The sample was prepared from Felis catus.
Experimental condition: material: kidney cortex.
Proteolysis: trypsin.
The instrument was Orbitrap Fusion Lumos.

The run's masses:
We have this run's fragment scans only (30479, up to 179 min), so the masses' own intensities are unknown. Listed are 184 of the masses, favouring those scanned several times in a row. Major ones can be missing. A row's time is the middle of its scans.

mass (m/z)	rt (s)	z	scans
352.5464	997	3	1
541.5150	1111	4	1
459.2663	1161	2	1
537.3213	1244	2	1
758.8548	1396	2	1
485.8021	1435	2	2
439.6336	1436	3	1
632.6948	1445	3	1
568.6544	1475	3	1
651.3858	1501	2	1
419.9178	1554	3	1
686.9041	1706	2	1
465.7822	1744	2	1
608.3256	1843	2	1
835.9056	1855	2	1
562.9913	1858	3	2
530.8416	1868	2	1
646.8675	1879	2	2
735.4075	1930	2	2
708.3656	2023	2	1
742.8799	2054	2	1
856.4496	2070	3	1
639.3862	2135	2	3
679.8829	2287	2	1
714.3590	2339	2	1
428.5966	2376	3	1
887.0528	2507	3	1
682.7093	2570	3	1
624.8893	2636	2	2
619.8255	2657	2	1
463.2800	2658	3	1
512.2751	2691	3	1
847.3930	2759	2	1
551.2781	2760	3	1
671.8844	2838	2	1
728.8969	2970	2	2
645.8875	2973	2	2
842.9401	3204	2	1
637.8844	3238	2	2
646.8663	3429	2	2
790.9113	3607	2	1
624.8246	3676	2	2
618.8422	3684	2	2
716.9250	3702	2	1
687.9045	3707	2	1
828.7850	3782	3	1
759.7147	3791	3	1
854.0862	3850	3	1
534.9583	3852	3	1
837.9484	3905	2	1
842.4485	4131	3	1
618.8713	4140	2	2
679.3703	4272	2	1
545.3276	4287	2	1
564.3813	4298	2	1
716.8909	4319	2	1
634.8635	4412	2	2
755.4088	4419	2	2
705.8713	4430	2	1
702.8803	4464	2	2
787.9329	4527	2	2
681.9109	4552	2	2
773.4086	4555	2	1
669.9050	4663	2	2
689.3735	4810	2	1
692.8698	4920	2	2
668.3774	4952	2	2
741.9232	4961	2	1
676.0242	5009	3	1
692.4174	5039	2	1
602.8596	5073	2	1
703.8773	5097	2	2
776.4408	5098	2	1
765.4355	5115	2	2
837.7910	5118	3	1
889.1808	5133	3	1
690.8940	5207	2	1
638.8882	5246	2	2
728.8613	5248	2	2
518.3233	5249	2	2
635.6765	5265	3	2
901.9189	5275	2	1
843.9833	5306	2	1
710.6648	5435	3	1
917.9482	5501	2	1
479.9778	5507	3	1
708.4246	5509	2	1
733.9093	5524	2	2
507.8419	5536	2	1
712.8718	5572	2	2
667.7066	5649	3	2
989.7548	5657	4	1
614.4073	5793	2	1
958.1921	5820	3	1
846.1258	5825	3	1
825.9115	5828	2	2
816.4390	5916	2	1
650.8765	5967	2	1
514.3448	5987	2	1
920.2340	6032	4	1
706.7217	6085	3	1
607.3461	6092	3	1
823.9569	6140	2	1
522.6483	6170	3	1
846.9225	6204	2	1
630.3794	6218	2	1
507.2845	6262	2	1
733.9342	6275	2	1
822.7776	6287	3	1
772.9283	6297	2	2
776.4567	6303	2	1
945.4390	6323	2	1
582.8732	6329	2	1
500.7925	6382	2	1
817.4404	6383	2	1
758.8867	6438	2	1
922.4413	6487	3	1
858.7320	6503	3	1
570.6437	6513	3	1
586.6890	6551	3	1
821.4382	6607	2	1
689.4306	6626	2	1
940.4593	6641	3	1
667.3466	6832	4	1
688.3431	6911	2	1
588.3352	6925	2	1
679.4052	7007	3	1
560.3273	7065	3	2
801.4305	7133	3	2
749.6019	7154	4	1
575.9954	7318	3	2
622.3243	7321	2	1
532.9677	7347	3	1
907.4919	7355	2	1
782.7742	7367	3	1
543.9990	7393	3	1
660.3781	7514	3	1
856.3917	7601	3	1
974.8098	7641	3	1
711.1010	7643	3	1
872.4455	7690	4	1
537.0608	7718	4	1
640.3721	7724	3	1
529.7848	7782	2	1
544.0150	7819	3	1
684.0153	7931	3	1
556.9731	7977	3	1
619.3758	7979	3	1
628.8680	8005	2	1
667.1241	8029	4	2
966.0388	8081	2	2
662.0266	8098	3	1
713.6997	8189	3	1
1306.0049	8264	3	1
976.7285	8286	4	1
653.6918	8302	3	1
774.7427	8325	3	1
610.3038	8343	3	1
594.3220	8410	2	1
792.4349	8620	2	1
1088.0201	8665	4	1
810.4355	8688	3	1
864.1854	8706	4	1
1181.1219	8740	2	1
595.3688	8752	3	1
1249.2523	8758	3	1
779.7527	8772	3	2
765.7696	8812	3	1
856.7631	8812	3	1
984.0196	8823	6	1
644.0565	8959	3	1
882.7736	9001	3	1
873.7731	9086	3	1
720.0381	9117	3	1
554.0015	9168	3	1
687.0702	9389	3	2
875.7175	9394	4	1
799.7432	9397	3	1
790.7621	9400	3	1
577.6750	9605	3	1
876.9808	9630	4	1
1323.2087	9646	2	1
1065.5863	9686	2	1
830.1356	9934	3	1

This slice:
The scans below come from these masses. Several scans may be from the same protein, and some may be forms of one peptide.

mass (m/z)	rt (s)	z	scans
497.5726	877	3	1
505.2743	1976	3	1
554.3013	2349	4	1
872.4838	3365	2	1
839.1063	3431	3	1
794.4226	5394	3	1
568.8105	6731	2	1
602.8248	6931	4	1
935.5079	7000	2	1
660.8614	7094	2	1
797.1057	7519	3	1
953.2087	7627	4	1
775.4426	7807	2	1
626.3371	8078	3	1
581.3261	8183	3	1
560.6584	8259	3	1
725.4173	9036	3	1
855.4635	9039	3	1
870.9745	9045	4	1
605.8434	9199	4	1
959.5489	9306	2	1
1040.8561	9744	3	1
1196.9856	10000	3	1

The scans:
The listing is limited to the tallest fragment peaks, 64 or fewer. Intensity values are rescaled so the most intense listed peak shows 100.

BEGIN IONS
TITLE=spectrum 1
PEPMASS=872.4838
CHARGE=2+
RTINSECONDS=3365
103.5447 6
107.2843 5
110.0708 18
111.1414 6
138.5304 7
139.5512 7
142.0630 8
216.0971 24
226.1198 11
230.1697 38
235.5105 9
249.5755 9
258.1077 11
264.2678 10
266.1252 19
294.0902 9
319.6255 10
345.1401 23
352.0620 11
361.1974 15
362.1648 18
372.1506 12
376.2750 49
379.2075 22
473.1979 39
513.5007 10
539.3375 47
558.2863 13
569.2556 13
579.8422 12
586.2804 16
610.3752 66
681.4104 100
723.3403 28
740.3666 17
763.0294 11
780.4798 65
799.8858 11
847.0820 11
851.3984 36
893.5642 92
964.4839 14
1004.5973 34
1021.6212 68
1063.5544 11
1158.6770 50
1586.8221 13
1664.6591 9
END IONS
Sequence: TNEQIHQLVAAYK[+229.1629]
Confidence: confident, 99%
Fragment matches: y1+ 376.28, y2+ 539.34, y3+ 610.38, y4+ 681.41, y5+ 780.48, y6+ 893.56, y7+ 1021.62, y8+ 1158.68, y8++ 579.84, b2+ 216.10, b3+ 345.14, b4+ 473.20, b5+ 586.28, b6+ 723.34, b7+ 851.40, b8+ 964.48, b9+ 1063.55, y7-NH3+ 1004.60, b5-NH3+ 569.26, a5+ 558.29, EQ internal 258.11, HQ internal 266.13, NEQ internal 372.15, QIH internal 379.21, Imm-H 110.07, intact tag 230.17

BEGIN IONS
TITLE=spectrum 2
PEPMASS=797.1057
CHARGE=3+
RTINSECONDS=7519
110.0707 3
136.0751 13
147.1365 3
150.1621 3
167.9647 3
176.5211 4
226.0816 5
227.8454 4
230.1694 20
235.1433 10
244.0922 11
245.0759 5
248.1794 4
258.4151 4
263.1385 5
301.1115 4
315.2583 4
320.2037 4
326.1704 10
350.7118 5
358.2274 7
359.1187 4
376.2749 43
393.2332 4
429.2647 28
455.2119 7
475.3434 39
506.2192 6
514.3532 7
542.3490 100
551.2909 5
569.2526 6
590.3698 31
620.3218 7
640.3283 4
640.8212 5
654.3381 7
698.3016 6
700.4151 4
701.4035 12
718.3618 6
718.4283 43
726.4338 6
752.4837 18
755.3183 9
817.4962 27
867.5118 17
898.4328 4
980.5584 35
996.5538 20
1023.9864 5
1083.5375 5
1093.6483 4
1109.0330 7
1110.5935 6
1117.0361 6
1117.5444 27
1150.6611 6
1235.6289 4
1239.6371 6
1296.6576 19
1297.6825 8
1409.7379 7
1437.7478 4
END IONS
Sequence: [+229.1629]-QAIPLDENEGIYVQDVK[+229.1629]
Confidence: confident, 99%
Fragment matches: y1+ 376.27, y2+ 475.34, y3+ 590.37, y4+ 718.43, y5+ 817.50, y6+ 980.56, y7+ 1093.65, y8+ 1150.66, b1+ 358.23, b2+ 429.26, b3+ 542.35, b5+ 752.48, b6+ 867.51, b7+ 996.55, b8+ 1110.59, b9+ 1239.64, b10+ 1296.66, b11+ 1409.74, y4-H2O+ 700.42, y4-NH3+ 701.40, y4-H2O++ 350.71, a3+ 514.35, EN-H2O internal 226.08, YV-CO internal 235.14, EN internal 244.09, DE internal 245.08, YV internal 263.14, NEG internal 301.11, PLD internal 326.17, DEN internal 359.12, PLDE internal 455.21, YVQD internal 506.22, PLDEN internal 569.25, PLDENE internal 698.30, Imm-Y 136.08, intact tag 230.17

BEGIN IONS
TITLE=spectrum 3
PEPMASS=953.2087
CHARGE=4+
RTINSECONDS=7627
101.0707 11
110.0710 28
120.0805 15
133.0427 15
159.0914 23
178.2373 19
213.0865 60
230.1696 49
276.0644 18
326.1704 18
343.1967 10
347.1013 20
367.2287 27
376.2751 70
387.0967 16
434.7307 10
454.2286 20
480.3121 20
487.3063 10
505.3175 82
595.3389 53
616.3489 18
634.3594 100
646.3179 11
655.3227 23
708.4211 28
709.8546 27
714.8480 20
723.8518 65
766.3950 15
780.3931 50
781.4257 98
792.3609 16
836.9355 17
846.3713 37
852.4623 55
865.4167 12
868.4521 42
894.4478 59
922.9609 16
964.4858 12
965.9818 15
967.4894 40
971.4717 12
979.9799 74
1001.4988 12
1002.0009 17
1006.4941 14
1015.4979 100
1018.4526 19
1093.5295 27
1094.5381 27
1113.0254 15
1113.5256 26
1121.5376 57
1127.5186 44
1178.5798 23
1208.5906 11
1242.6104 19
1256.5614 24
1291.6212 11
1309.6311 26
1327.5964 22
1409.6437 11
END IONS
Sequence: [+229.1629]-HIDIC[+57.0215]PENTHILDGNAPDLQAEC[+57.0215]DAFEEK[+229.1629]
Confidence: confident, 99%
Fragment matches: y1+ 376.28, y2+ 505.32, y3+ 634.36, y4+ 781.43, y5+ 852.46, y6+ 967.49, y7+ 1127.52, y8+ 1256.56, y9+ 1327.60, b1+ 367.23, b2+ 480.31, b3+ 595.34, b4+ 708.42, b5+ 868.45, b5++ 434.73, b7+ 1094.54, b8+ 1208.59, b9+ 1309.63, b9++ 655.32, b10++ 723.85, b11++ 780.39, b12++ 836.94, b13++ 894.45, b14++ 922.96, b15++ 979.98, b16++ 1015.50, b18++ 1121.54, y2-H2O+ 487.31, y3-H2O+ 616.35, b9-H2O+ 1291.62, b9-H2O++ 646.32, b10-H2O++ 714.85, b15-NH3++ 971.47, b16-H2O++ 1006.49, b18-NH3++ 1113.03, PD internal 213.09, C[+57.0215]D internal 276.06, PDL internal 326.17, C[+57.0215]DA internal 347.10, PDLQ internal 454.23, Imm-Q 101.07, Imm-H 110.07, Imm-F 120.08, Imm-C(cam) 133.04, intact tag 230.17, b18-NH3++ isotope 1113.53

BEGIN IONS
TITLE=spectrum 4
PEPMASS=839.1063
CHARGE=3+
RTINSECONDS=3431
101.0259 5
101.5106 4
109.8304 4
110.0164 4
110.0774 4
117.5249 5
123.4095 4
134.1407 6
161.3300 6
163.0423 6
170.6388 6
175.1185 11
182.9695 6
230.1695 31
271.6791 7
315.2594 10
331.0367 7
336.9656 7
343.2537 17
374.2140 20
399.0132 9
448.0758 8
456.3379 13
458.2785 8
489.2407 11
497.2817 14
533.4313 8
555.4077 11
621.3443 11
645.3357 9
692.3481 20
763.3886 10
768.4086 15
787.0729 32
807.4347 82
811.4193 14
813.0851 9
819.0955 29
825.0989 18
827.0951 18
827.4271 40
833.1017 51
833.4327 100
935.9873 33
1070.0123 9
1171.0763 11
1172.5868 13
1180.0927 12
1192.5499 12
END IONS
Sequence: [+229.1629]-ILVSLATGNREEGGEDRDQAR
Confidence: probable, 90%
Fragment matches: y1+ 175.12, y3+ 374.21, y4+ 489.24, y5+ 645.34, b1+ 343.25, b2+ 456.34, b3+ 555.41, b16++ 935.99, a1+ 315.26, precursor-H2O+++ 833.10, precursor-NH3+++ 833.43, intact tag 230.17

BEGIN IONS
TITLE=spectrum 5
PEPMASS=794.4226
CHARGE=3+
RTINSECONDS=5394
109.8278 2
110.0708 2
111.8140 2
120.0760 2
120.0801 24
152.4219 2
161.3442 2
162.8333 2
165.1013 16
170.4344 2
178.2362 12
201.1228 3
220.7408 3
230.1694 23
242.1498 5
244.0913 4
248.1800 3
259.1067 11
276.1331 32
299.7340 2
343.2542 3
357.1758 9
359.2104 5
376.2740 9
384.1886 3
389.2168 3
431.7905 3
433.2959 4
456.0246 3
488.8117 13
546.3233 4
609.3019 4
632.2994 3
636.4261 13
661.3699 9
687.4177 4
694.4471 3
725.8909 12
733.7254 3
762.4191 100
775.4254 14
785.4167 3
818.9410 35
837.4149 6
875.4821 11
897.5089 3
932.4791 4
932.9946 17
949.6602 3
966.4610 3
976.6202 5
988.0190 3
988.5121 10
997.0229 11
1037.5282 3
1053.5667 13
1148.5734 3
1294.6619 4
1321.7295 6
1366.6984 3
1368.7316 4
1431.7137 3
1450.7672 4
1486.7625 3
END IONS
Sequence: FQIQDISVETEDNK[+229.1629]EK[+229.1629]
Confidence: confident, 99%
Fragment matches: y1+ 376.27, y3++ 431.79, y4+ 976.62, y4++ 488.81, y5++ 546.32, y7+ 1321.73, y7++ 661.37, y8+ 1450.77, y8++ 725.89, y9++ 775.43, y10++ 818.94, y11++ 875.48, y12++ 932.99, y13++ 997.02, y14++ 1053.57, b2+ 276.13, b3+ 389.22, b5+ 632.30, y13-H2O++ 988.02, y13-NH3++ 988.51, b2-NH3+ 259.11, IS internal 201.12, QI internal 242.15, QD internal 244.09, IQD internal 357.18, Imm-F 120.08, intact tag 230.17

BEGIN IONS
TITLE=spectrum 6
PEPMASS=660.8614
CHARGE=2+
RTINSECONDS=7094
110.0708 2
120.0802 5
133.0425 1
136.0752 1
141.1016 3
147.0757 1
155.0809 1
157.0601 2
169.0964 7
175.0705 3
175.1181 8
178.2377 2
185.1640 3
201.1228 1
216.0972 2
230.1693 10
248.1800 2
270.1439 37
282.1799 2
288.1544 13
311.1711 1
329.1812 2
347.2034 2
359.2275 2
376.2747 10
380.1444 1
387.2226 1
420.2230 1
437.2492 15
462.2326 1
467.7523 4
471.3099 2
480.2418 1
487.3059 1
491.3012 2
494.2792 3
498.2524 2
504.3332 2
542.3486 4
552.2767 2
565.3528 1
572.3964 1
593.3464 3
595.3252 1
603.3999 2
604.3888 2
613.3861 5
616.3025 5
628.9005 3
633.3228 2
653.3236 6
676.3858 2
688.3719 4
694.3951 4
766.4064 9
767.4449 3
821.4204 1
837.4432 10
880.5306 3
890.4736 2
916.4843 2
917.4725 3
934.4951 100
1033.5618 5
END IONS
Sequence: SSLVPALTDYVR
Confidence: confident, 99%
Fragment matches: y1+ 175.12, y3+ 437.25, y4+ 552.28, y5+ 653.32, y6+ 766.41, y7+ 837.44, y8+ 934.50, y8++ 467.75, y9+ 1033.56, b2+ 175.07, b3+ 288.15, b4+ 387.22, y3-NH3+ 420.22, y8-H2O+ 916.48, y8-NH3+ 917.47, b2-H2O+ 157.06, b3-H2O+ 270.14, a2+ 147.08, a4+ 359.23, PA-CO internal 141.10, PA internal 169.10, SL internal 201.12, PAL internal 282.18, TDY internal 380.14, PALTD internal 498.25, Imm-Y 136.08

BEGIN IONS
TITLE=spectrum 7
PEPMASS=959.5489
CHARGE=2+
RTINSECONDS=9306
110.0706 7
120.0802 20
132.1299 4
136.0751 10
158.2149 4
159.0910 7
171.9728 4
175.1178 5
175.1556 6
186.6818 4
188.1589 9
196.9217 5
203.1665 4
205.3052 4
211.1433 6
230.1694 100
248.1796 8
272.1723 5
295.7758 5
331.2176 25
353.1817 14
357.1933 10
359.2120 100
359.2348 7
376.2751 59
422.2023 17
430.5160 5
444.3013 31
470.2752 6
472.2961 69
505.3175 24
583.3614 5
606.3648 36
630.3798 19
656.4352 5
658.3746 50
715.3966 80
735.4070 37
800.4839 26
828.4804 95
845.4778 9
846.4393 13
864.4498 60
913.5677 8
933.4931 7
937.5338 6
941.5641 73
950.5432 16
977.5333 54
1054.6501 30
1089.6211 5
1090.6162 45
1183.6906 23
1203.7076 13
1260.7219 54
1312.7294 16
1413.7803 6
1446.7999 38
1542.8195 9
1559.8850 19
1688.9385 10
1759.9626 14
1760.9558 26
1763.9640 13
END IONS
Sequence: [+229.1629]-ELWGLLIEETEK[+229.1629]
Confidence: confident, 99%
Fragment matches: y1+ 376.28, y2+ 505.32, y3+ 606.36, y4+ 735.41, y5+ 864.45, y6+ 977.53, y7+ 1090.62, y8+ 1203.71, y9+ 1260.72, y10+ 1446.80, y11+ 1559.89, b1+ 359.21, b2+ 472.30, b3+ 658.37, b4+ 715.40, b5+ 828.48, b6+ 941.56, b7+ 1054.65, b8+ 1183.69, b9+ 1312.73, b10+ 1413.78, b11+ 1542.82, y5-H2O+ 846.44, a1+ 331.22, a2+ 444.30, a3+ 630.38, a5+ 800.48, a6+ 913.57, precursor-H2O++ 950.54, LWG internal 357.19, LWGL internal 470.28, Imm-W 159.09, intact tag 230.17

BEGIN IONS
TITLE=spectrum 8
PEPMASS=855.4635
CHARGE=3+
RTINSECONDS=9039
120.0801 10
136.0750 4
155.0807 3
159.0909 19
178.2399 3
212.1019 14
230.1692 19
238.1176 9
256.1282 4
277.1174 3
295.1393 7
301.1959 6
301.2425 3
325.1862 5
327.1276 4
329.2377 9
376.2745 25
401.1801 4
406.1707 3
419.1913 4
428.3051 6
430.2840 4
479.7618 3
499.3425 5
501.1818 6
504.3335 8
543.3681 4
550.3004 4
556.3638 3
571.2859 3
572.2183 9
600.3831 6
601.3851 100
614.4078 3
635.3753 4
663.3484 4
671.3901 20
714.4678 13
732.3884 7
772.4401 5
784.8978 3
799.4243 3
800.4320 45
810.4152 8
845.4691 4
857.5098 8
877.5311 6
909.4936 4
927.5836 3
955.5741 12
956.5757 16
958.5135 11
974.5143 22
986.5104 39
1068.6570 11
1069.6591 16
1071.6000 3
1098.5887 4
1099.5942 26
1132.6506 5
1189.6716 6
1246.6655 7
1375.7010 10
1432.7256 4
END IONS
Sequence: [+229.1629]-VVAGDEWLFEGPGTYIPQK[+229.1629]
Confidence: confident, 99%
Fragment matches: y1+ 376.27, y2+ 504.33, y3+ 601.39, y3++ 301.20, y4+ 714.47, y5+ 877.53, y8+ 1132.65, y9+ 1189.67, b1+ 329.24, b2+ 428.31, b3+ 499.34, b4+ 556.36, b5+ 671.39, b6+ 800.43, b7+ 986.51, b8+ 1099.59, b9+ 1246.67, b10+ 1375.70, b11+ 1432.73, a1+ 301.24, a6+ 772.44, a7+ 958.51, a8+ 1071.60, GP internal 155.08, GPG internal 212.10, PGT-H2O internal 238.12, PGT internal 256.13, FE internal 277.12, PGTY internal 419.19, Imm-F 120.08, Imm-Y 136.08, Imm-W 159.09, intact tag 230.17

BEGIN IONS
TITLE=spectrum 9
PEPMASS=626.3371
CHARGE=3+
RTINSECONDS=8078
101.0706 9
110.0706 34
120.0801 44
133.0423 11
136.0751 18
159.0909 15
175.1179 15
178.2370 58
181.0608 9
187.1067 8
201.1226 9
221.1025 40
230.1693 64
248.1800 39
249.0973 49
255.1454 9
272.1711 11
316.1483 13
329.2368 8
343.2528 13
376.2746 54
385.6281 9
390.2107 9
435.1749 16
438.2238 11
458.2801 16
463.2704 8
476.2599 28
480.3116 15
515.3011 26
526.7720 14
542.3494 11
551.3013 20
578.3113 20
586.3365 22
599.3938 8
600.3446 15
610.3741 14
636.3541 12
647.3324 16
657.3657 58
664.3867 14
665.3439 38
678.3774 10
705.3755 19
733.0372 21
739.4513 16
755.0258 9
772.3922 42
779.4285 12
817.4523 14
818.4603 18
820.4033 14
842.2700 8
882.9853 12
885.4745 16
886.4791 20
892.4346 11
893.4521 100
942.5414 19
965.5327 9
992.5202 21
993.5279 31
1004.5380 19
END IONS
Sequence: [+229.1629]-GSGFSLDVIDGPISQR
Confidence: confident, 99%
Fragment matches: y1+ 175.12, y3+ 390.21, y5+ 600.34, y6+ 657.37, y7+ 772.39, y8+ 885.47, b4+ 578.31, b5+ 665.34, b7+ 893.45, b8+ 992.52, b5-H2O+ 647.33, SLD internal 316.15, Imm-Q 101.07, Imm-F 120.08, intact tag 230.17

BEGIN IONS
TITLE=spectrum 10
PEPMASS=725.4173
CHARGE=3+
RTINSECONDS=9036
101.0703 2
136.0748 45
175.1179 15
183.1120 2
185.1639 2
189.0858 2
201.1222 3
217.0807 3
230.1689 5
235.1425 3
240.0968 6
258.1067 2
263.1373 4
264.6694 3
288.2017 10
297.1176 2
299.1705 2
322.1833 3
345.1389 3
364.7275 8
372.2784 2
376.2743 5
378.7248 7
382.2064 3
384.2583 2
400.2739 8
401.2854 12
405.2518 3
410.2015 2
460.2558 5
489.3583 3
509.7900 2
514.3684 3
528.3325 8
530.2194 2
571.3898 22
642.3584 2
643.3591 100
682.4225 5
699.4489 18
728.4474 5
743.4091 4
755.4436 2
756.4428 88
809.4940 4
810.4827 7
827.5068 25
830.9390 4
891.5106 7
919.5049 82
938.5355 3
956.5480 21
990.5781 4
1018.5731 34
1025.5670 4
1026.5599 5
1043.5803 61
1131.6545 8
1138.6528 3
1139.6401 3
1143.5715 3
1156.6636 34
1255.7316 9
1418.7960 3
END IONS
Sequence: [+229.1629]-GIQDIYVLSEQQGLLLR
Confidence: confident, 99%
Fragment matches: y1+ 175.12, y2+ 288.20, y3+ 401.29, y4+ 514.37, y5+ 571.39, y6+ 699.45, y7+ 827.51, y8+ 956.55, y9+ 1043.58, y10+ 1156.66, y11+ 1255.73, y12+ 1418.80, b2+ 400.27, b3+ 528.33, b4+ 643.36, b5+ 756.44, b6+ 919.50, b7+ 1018.57, b8+ 1131.65, y3-NH3+ 384.26, y6-NH3+ 682.42, y7-NH3+ 810.48, y8-H2O+ 938.54, y9-H2O+ 1025.57, y9-NH3+ 1026.56, y10-H2O+ 1138.65, y10-NH3+ 1139.64, a2+ 372.28, a5+ 728.45, a6+ 891.51, a7+ 990.58, LS-H2O internal 183.11, SE-CO internal 189.09, LS internal 201.12, SE internal 217.08, YV-CO internal 235.14, EQ-H2O internal 240.10, EQ internal 258.11, YV internal 263.14, QGL internal 299.17, SEQ internal 345.14, Imm-Q 101.07, Imm-Y 136.07, intact tag 230.17

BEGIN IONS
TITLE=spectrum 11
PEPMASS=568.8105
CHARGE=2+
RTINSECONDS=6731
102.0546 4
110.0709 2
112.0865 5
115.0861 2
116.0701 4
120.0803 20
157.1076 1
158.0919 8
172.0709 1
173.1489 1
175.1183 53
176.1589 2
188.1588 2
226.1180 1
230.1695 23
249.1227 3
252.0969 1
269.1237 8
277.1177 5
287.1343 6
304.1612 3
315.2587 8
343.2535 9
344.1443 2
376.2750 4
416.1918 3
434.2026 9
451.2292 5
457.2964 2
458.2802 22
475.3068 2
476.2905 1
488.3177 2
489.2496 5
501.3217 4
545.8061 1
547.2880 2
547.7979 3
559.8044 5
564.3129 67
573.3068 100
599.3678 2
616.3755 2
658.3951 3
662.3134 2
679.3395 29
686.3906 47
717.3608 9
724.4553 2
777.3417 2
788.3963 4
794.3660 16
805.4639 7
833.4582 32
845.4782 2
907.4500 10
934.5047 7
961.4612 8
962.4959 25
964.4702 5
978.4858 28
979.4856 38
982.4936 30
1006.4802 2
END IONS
Sequence: [+229.1629]-IDDIFER
Confidence: confident, 98%
Fragment matches: y1+ 175.12, y2+ 304.16, y3+ 451.23, y4+ 564.31, y5+ 679.34, y6+ 794.37, b1+ 343.25, b2+ 458.28, b3+ 573.31, b4+ 686.39, b5+ 833.46, b6+ 962.50, y1-H2O+ 157.11, y1-NH3+ 158.09, y2-NH3+ 287.13, y3-NH3+ 434.20, y4-NH3+ 547.29, y5-NH3+ 662.31, y6-NH3+ 777.34, a1+ 315.26, a4+ 658.40, a5+ 805.46, a6+ 934.50, precursor-H2O++ 559.80, FE-CO internal 249.12, FE internal 277.12, DDI internal 344.14, Imm-E 102.05, Imm-R-NH3 112.09, Imm-F 120.08, intact tag 230.17

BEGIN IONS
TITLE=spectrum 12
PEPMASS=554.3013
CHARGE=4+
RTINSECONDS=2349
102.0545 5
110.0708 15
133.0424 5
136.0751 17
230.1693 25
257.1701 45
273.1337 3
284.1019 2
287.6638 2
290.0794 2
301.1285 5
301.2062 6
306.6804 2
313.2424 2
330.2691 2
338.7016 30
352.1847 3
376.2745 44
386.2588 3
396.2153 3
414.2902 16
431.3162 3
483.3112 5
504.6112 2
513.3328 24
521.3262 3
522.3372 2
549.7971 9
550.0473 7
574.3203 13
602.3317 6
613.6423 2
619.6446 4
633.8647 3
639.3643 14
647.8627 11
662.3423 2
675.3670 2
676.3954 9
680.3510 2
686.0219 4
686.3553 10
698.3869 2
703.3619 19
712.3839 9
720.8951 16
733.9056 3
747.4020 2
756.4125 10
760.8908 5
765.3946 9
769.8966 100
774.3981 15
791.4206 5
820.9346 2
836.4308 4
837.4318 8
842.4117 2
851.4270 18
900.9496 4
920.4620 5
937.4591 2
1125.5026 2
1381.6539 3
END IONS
Sequence: [+229.1629]-AIC[+57.0215]EAYK[+229.1629]EDYHK[+229.1629]
Confidence: confident, 99%
Fragment matches: y1+ 376.27, y2+ 513.33, y2++ 257.17, y3+ 676.40, y3++ 338.70, y4+ 791.42, y4++ 396.22, y5+ 920.46, y6++ 639.36, y7++ 720.90, y8++ 756.41, y8+++ 504.61, y9++ 820.93, y10++ 900.95, b1+ 301.21, b2+ 414.29, b3+ 574.32, b4+ 703.36, b5+ 774.40, b6+ 937.46, b7++ 647.86, b8++ 712.38, b9++ 769.90, b10++ 851.43, b11+++ 613.64, y8-H2O++ 747.40, b9-H2O++ 760.89, a4+ 675.37, precursor-H2O++++ 549.80, precursor-NH3++++ 550.05, YH-CO internal 273.13, C[+57.0215]E internal 290.08, YH internal 301.13, YK[+229.1629] internal 521.33, K[+229.1629]ED internal 602.33, YK[+229.1629]ED internal 765.39, Imm-E 102.05, Imm-H 110.07, Imm-C(cam) 133.04, Imm-Y 136.08, intact tag 230.17

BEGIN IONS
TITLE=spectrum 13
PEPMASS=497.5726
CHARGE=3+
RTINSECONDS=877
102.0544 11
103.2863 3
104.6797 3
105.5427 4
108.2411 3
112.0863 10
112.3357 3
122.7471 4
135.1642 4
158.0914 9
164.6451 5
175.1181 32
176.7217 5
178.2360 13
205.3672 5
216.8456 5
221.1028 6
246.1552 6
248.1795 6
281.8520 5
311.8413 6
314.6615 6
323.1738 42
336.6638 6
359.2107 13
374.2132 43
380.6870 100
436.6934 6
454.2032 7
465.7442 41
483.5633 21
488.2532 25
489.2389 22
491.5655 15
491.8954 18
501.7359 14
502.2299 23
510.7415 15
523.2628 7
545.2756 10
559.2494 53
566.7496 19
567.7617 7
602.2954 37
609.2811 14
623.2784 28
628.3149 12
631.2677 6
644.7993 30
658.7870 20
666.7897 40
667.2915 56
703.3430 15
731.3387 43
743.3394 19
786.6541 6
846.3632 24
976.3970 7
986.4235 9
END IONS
Against scan 4, the neutral mass is about 1024.60 Da lighter. The peaks in common include that scan's y1+, y3+ and y4+.
Sequence: [+229.1629]-EEGGEDRDQAR
Confidence: confident, 99%
Fragment matches: y1+ 175.12, y2+ 246.16, y3+ 374.21, y4+ 489.24, y5++ 323.17, y6++ 380.69, y9++ 502.23, y10++ 566.75, b1+ 359.21, b2+ 488.25, b3+ 545.28, b4+ 602.30, b5+ 731.34, b6+ 846.36, b7++ 501.74, b8++ 559.25, b9++ 623.28, y1-NH3+ 158.09, y5-NH3+ 628.31, y5-NH3++ 314.66, y6-NH3+ 743.34, y7-NH3++ 436.69, y9-NH3+ 986.42, a5+ 703.34, precursor-H2O+++ 491.57, precursor-NH3+++ 491.90, Imm-E 102.05, Imm-R-NH3 112.09

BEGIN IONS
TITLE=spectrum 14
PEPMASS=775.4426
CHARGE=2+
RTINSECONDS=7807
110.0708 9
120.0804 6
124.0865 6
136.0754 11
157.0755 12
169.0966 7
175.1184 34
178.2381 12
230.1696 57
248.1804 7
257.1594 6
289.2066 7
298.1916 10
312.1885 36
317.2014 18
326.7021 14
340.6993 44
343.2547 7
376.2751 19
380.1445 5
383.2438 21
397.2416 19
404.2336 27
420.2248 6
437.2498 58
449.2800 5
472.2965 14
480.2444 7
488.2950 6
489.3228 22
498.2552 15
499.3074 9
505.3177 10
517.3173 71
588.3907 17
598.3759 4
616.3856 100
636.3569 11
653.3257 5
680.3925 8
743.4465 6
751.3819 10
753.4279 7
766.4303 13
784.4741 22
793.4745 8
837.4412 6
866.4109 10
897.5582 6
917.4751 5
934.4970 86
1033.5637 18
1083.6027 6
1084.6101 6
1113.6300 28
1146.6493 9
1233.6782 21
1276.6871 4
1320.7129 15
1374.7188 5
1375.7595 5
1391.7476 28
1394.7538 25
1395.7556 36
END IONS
Compared with scan 6, the neutral mass is about 229.16 Da heavier. The peaks in common include that scan's y1+, y3+, y5+, y7+, y8+ and y9+. Shifted by that mass: that scan's b2+ to 404.23, b3+ to 517.32, b4+ to 616.39.
Sequence: [+229.1629]-SSLVPALTDYVR
Confidence: confident, 99%
Fragment matches: y1+ 175.12, y3+ 437.25, y5+ 653.33, y7+ 837.44, y8+ 934.50, y9+ 1033.56, y10+ 1146.65, y11+ 1233.68, b1+ 317.20, b2+ 404.23, b3+ 517.32, b4+ 616.39, b6+ 784.47, b7+ 897.56, b9+ 1113.63, b10+ 1276.69, b11+ 1375.76, y2-NH3+ 257.16, y3-NH3+ 420.22, y8-NH3+ 917.48, b3-H2O+ 499.31, b4-H2O+ 598.38, a1+ 289.21, a3+ 489.32, a4+ 588.39, precursor-H2O++ 766.43, PA internal 169.10, TDY internal 380.14, SLVP internal 397.24, PALTD internal 498.26, Imm-Y 136.08, intact tag 230.17

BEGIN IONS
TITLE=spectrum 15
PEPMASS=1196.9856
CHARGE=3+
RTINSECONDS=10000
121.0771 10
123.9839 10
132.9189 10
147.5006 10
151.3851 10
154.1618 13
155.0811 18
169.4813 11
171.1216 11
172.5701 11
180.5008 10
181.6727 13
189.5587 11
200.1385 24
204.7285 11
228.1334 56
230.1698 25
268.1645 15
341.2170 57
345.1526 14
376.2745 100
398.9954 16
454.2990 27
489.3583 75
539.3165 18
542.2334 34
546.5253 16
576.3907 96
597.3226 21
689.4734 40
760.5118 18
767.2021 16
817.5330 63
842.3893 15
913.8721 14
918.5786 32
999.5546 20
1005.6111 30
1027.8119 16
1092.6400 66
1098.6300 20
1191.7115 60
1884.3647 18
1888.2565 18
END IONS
Sequence: NILIATGSEVTPFPGITIDEDTIVSSTGALSLK[+229.1629]
Confidence: probable, 90%
Fragment matches: y1+ 376.27, y2+ 489.36, y3+ 576.39, y4+ 689.47, y5+ 760.51, y6+ 817.53, y7+ 918.58, y8+ 1005.61, y9+ 1092.64, y10+ 1191.71, b2+ 228.13, b3+ 341.22, b4+ 454.30, a2+ 200.14, PG internal 155.08, PGI internal 268.16, PGITID internal 597.32, intact tag 230.17

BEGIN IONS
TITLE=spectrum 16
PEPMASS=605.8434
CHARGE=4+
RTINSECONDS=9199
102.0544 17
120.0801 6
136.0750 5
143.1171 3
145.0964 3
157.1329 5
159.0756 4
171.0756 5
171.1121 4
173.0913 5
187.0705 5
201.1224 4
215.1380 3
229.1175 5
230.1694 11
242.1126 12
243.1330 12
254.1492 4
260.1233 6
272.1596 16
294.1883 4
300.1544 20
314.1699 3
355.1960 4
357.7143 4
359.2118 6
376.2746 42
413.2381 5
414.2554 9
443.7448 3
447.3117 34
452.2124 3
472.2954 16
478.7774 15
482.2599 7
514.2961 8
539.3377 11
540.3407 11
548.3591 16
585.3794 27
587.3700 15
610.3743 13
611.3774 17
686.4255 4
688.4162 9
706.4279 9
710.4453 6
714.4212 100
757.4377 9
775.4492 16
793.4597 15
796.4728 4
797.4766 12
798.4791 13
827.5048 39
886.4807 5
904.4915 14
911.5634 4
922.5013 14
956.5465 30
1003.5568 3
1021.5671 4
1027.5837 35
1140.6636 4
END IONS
Sequence: [+229.1629]-ELLELEALSTAVESTGTAK[+229.1629]
Confidence: confident, 99%
Fragment matches: y1+ 376.27, y2+ 447.31, y3+ 548.36, y5+ 706.43, y6+ 793.46, y7+ 922.50, y8+ 1021.57, b1+ 359.21, b2+ 472.30, b3+ 585.38, b4+ 714.42, b5+ 827.50, b6+ 956.55, b7+ 1027.58, b8+ 1140.66, y4-H2O+ 587.37, y4-H2O++ 294.19, y5-H2O+ 688.42, y6-H2O+ 775.45, y7-H2O+ 904.49, y8-H2O+ 1003.56, a4+ 686.43, AV-CO internal 143.12, TA-CO internal 145.10, TG internal 159.08, AV internal 171.11, TA internal 173.09, LS internal 201.12, LE-CO internal 215.14, VE internal 229.12, STA-H2O internal 242.11, LE internal 243.13, ALS-H2O internal 254.15, STA internal 260.12, ALS internal 272.16, AVE internal 300.15, LEA internal 314.17, Imm-E 102.05, intact tag 230.17

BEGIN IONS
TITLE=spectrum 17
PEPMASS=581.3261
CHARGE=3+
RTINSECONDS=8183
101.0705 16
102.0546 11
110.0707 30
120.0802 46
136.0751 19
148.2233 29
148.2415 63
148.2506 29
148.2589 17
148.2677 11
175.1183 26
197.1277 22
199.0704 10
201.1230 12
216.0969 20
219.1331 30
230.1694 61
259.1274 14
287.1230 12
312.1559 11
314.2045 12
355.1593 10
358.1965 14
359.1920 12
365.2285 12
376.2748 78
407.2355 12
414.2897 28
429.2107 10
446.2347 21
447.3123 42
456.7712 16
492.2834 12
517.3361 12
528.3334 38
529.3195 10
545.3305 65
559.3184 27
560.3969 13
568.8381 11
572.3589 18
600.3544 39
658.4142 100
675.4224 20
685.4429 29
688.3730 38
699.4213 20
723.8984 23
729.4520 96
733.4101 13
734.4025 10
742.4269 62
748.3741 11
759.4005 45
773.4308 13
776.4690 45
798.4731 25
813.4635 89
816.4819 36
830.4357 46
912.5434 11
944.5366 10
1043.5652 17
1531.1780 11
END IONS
Sequence: [+229.1629]-VQAVDAVAAELAAER
Confidence: confident, 99%
Fragment matches: y1+ 175.12, y4+ 446.23, y5+ 559.32, y7+ 759.40, y8+ 830.44, b3+ 528.33, b5+ 742.43, b6+ 813.46, b7+ 912.54, y4-NH3+ 429.21, Imm-Q 101.07, Imm-E 102.05, intact tag 230.17

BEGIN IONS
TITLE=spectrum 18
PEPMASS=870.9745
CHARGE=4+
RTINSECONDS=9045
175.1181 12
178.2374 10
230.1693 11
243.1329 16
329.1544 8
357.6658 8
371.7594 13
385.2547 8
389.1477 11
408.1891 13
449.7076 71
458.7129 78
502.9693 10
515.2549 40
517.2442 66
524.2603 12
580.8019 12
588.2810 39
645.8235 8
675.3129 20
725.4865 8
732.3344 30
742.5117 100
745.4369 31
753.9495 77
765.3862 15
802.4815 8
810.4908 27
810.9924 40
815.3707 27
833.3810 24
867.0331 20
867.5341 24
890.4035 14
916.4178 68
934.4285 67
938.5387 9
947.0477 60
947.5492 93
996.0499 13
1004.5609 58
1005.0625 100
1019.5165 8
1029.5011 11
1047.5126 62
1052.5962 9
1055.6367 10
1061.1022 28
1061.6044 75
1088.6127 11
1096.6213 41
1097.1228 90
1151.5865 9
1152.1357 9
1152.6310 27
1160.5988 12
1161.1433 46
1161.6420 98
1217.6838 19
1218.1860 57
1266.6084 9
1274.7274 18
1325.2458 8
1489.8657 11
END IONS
Sequence: [+229.1629]-DGN[+0.9840]ASGTTLLEALDC[+57.0215]ILPPTRPTDK[+229.1629]PLR
Confidence: probable, 95%
Fragment matches: y1+ 175.12, y3+ 385.25, y4+ 742.51, y4++ 371.76, y7+ 1055.64, y11++ 753.95, y11+++ 502.97, y12++ 810.49, y13++ 867.03, y14++ 947.05, y15++ 1004.56, y16++ 1061.10, y17++ 1096.62, y18++ 1161.14, y19++ 1217.68, b3+ 517.24, b4+ 588.28, b5+ 675.31, b6+ 732.33, b7+ 833.38, b8+ 934.43, b9+ 1047.51, b10+ 1160.60, y4-NH3+ 725.49, y11-NH3+ 1489.87, y11-NH3++ 745.44, y14-NH3++ 938.54, y15-NH3++ 996.05, y16-NH3++ 1052.60, y18-H2O++ 1152.14, y18-NH3++ 1152.63, b7-H2O+ 815.37, b8-H2O+ 916.42, b9-H2O+ 1029.50, a9+ 1019.52, LE internal 243.13, LDC[+57.0215] internal 389.15, intact tag 230.17, y12++ isotope 810.99, y13++ isotope 867.53, y14++ isotope 947.55, y15++ isotope 1005.06, y17++ isotope 1097.12, y18++ isotope 1161.64

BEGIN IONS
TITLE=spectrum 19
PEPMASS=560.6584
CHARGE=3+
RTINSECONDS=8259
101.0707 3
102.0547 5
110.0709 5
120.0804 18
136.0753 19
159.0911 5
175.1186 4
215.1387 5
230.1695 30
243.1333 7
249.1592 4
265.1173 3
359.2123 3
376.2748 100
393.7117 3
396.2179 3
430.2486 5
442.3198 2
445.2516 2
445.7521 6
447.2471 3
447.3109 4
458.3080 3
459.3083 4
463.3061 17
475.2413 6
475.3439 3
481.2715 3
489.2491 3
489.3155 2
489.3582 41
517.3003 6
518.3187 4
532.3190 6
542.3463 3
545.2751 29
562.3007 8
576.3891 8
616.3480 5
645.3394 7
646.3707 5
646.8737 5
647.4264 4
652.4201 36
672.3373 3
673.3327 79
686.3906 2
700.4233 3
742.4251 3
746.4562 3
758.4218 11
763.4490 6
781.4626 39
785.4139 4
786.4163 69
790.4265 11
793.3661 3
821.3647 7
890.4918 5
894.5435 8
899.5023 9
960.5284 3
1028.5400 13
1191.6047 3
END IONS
Sequence: [+229.1629]-EADQIIEYLK[+229.1629]
Confidence: confident, 99%
Fragment matches: y1+ 376.27, y2+ 489.36, y3+ 652.42, y4+ 781.46, y5+ 894.54, b1+ 359.21, b2+ 430.25, b3+ 545.28, b4+ 673.33, b5+ 786.42, b6+ 899.50, b7+ 1028.54, b8+ 1191.60, y4-H2O+ 763.45, a4+ 645.34, a5+ 758.42, IE-CO internal 215.14, IE internal 243.13, Imm-Q 101.07, Imm-E 102.05, Imm-Y 136.08, intact tag 230.17

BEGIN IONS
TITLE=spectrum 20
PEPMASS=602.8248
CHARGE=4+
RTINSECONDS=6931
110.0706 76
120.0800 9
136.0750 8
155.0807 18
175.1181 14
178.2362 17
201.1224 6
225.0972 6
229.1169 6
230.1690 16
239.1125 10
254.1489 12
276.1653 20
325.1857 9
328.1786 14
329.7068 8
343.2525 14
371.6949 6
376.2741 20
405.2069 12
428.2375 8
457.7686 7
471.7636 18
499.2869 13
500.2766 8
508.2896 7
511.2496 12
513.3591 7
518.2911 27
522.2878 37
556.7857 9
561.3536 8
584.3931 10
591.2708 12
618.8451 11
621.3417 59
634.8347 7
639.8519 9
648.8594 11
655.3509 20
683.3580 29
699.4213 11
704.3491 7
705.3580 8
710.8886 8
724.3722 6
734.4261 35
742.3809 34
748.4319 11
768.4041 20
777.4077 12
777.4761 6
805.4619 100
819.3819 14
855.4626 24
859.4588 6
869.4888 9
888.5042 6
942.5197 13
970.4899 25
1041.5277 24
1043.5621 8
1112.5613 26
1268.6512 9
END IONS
Sequence: [+229.1629]-LYDIAHTPGVAADLSHIETR
Confidence: confident, 99%
Fragment matches: y1+ 175.12, y2+ 276.17, y3+ 405.21, y4+ 518.29, y5+ 655.35, y5++ 328.18, y6+ 742.38, y6++ 371.69, y7+ 855.46, y7++ 428.24, y8+ 970.49, y9+ 1041.53, y10+ 1112.56, y10++ 556.79, y12+ 1268.65, y12++ 634.83, y13++ 683.36, b1+ 343.25, b3+ 621.34, b4+ 734.43, b5+ 805.46, b6+ 942.52, b6++ 471.76, b7+ 1043.56, b7++ 522.29, b10++ 648.86, b13++ 777.41, y4-H2O+ 500.28, y6-H2O+ 724.37, b10-H2O++ 639.85, b12-H2O++ 710.89, b13-H2O++ 768.40, PG internal 155.08, LS internal 201.12, SH internal 225.10, DI internal 229.12, HT internal 239.11, PGV internal 254.15, PGVA internal 325.19, PGVAAD internal 511.25, Imm-H 110.07, Imm-Y 136.08, intact tag 230.17

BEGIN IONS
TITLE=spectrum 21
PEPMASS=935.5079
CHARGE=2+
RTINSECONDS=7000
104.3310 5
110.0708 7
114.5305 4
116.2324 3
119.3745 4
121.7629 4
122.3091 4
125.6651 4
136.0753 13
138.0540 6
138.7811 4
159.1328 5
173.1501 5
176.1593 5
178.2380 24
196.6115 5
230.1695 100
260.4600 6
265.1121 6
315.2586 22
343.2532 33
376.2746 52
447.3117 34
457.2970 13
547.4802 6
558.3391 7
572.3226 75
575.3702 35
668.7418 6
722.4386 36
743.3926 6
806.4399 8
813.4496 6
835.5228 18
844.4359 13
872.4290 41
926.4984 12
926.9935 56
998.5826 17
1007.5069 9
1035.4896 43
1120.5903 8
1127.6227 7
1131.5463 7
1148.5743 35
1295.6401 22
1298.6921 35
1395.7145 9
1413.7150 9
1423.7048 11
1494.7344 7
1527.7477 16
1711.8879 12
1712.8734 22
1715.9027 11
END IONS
Sequence: [+229.1629]-LNDGNEYLFQAK[+229.1629]
Confidence: confident, 99%
Fragment matches: y1+ 376.27, y2+ 447.31, y3+ 575.37, y4+ 722.44, y5+ 835.52, y6+ 998.58, y7+ 1127.62, y9+ 1298.69, y10+ 1413.72, y11+ 1527.75, b1+ 343.25, b2+ 457.30, b3+ 572.32, b5+ 743.39, b6+ 872.43, b7+ 1035.49, b8+ 1148.57, b9+ 1295.64, b10+ 1423.70, b11+ 1494.73, y3-NH3+ 558.34, y10-H2O+ 1395.71, b8-NH3+ 1131.55, a1+ 315.26, a6+ 844.44, precursor-H2O++ 926.50, precursor-NH3++ 926.99, Imm-Y 136.08, intact tag 230.17

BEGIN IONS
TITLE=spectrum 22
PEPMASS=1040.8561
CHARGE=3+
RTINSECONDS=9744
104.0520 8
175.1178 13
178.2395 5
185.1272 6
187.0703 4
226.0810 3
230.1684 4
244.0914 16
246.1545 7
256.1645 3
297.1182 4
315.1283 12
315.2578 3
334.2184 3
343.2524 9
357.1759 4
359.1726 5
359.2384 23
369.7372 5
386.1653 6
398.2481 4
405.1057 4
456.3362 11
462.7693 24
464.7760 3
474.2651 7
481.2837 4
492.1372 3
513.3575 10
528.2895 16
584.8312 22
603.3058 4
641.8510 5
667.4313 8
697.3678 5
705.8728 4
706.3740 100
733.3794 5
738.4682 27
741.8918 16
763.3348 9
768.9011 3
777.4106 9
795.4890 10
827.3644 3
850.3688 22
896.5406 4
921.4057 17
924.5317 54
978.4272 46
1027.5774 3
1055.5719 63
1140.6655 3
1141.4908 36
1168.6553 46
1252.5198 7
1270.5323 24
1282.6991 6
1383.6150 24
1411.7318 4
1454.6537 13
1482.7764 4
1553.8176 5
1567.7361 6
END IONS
Sequence: [+229.1629]-ILGPGAGEMINEAALALEYGASC[+57.0215]EDIAR
Confidence: confident, 99%
Fragment matches: y1+ 175.12, y2+ 246.15, y3+ 359.24, y4+ 474.27, y5+ 603.31, y6+ 763.33, y7+ 850.37, y8+ 921.41, y9+ 978.43, y10+ 1141.49, y11+ 1270.53, y12+ 1383.62, y13+ 1454.65, y14+ 1567.74, b1+ 343.25, b2+ 456.34, b3+ 513.36, b5+ 667.43, b6+ 738.47, b7+ 795.49, b8+ 924.53, b9+ 1055.57, b10+ 1168.66, b11+ 1282.70, b12+ 1411.73, b13+ 1482.78, b14+ 1553.82, y11-H2O+ 1252.52, a1+ 315.26, a8+ 896.54, a9+ 1027.58, a10+ 1140.67, AL internal 185.13, GE internal 187.07, NE-H2O internal 226.08, NE internal 244.09, AAL internal 256.16, NEA-H2O internal 297.12, NEA internal 315.13, INE internal 357.18, MIN internal 359.17, NEAA internal 386.17, C[+57.0215]ED internal 405.11, SC[+57.0215]ED internal 492.14, Imm-M 104.05, intact tag 230.17

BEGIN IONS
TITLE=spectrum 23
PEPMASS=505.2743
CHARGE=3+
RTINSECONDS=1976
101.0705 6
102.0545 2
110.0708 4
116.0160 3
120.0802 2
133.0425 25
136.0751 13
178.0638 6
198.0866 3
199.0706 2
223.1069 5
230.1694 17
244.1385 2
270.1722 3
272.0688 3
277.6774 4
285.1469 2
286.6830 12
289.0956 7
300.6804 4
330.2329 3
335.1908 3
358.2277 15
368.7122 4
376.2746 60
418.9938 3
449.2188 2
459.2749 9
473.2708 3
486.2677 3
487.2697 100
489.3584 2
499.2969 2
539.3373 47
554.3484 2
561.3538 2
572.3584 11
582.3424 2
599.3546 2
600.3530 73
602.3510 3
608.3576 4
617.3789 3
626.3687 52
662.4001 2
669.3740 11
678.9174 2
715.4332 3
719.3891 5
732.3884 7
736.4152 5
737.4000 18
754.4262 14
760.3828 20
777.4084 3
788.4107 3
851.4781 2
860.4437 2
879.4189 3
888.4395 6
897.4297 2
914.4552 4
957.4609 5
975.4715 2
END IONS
Sequence: [+229.1629]-QEIC[+57.0215]QSYK[+229.1629]
Confidence: confident, 99%
Fragment matches: y1+ 376.27, y2+ 539.34, y2++ 270.17, y3+ 626.37, y4+ 754.43, y5+ 914.46, b1+ 358.23, b2+ 487.27, b3+ 600.35, b4+ 760.38, b5+ 888.44, b6+ 975.47, y3-H2O+ 608.36, y4-H2O+ 736.42, y4-NH3+ 737.40, y4-H2O++ 368.71, y5-NH3+ 897.43, y5-NH3++ 449.22, b3-H2O+ 582.34, b6-H2O+ 957.46, a1+ 330.23, a2+ 459.27, a3+ 572.36, a4+ 732.39, a5+ 860.44, C[+57.0215]Q internal 289.10, Imm-Q 101.07, Imm-E 102.05, Imm-C(cam) 133.04, Imm-Y 136.08, intact tag 230.17

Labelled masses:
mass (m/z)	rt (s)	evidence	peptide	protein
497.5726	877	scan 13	[+229.1629]-EEGGEDRDQAR	ANXA6
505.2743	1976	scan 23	[+229.1629]-QEIC[+57.0215]QSYK[+229.1629]	ANXA6
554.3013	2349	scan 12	[+229.1629]-AIC[+57.0215]EAYK[+229.1629]EDYHK[+229.1629]	ANXA6
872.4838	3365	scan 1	TNEQIHQLVAAYK[+229.1629]	ANXA6
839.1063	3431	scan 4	[+229.1629]-ILVSLATGNREEGGEDRDQAR	ANXA6
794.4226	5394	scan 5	FQIQDISVETEDNK[+229.1629]EK[+229.1629]	SPTBN1
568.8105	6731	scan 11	[+229.1629]-IDDIFER	SPTBN1
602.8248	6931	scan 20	[+229.1629]-LYDIAHTPGVAADLSHIETR	MDH2
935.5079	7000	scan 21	[+229.1629]-LNDGNEYLFQAK[+229.1629]	SPTBN1
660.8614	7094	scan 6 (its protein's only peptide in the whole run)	SSLVPALTDYVR	CUTA (rests on one peptide)
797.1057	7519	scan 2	[+229.1629]-QAIPLDENEGIYVQDVK[+229.1629]	MVP
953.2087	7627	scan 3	[+229.1629]-HIDIC[+57.0215]PENTHILDGNAPDLQAEC[+57.0215]DAFEEK[+229.1629]	GNPDA1
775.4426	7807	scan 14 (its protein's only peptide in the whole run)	[+229.1629]-SSLVPALTDYVR	CUTA (rests on one peptide)
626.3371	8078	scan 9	[+229.1629]-GSGFSLDVIDGPISQR	SIPA1L1
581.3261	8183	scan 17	[+229.1629]-VQAVDAVAAELAAER	a variant or close relative of SPTBN1
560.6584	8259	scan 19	[+229.1629]-EADQIIEYLK[+229.1629]	AIMP1
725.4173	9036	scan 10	[+229.1629]-GIQDIYVLSEQQGLLLR	MVP
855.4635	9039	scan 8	[+229.1629]-VVAGDEWLFEGPGTYIPQK[+229.1629]	MVP
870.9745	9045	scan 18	[+229.1629]-DGN[+0.9840]ASGTTLLEALDC[+57.0215]ILPPTRPTDK[+229.1629]PLR	EEF1A1
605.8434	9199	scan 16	[+229.1629]-ELLELEALSTAVESTGTAK[+229.1629]	MVP
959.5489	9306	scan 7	[+229.1629]-ELWGLLIEETEK[+229.1629]	SPTBN1
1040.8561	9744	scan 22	[+229.1629]-ILGPGAGEMINEAALALEYGASC[+57.0215]EDIAR	DLD
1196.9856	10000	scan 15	NILIATGSEVTPFPGITIDEDTIVSSTGALSLK[+229.1629]	DLD

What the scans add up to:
- Scans 1, 4, 12, 13 and 23: 5 peptides of Annexin (ANXA6, A0ABI7Y8N5). These scans cover residues 123-130, 190-202, 539-550 and 567-587 of its 734 residues.
- Scans 2, 8, 10 and 16: 4 peptides of Major vault protein (MVP, A0ABI7ZBV4). These scans cover residues 137-155, 319-335, 378-394 and 705-723 of its 890 residues.
- Scans 5, 7, 11, 17 and 21: 5 peptides of Spectrin beta chain (SPTBN1, A0ABI7VRP5) or of its close relatives.
- Scans 15 and 22: 2 peptides of Dihydrolipoyl dehydrogenase (DLD, A0ABI7X6D9). These scans cover residues 178-210 and 455-482 of its 509 residues.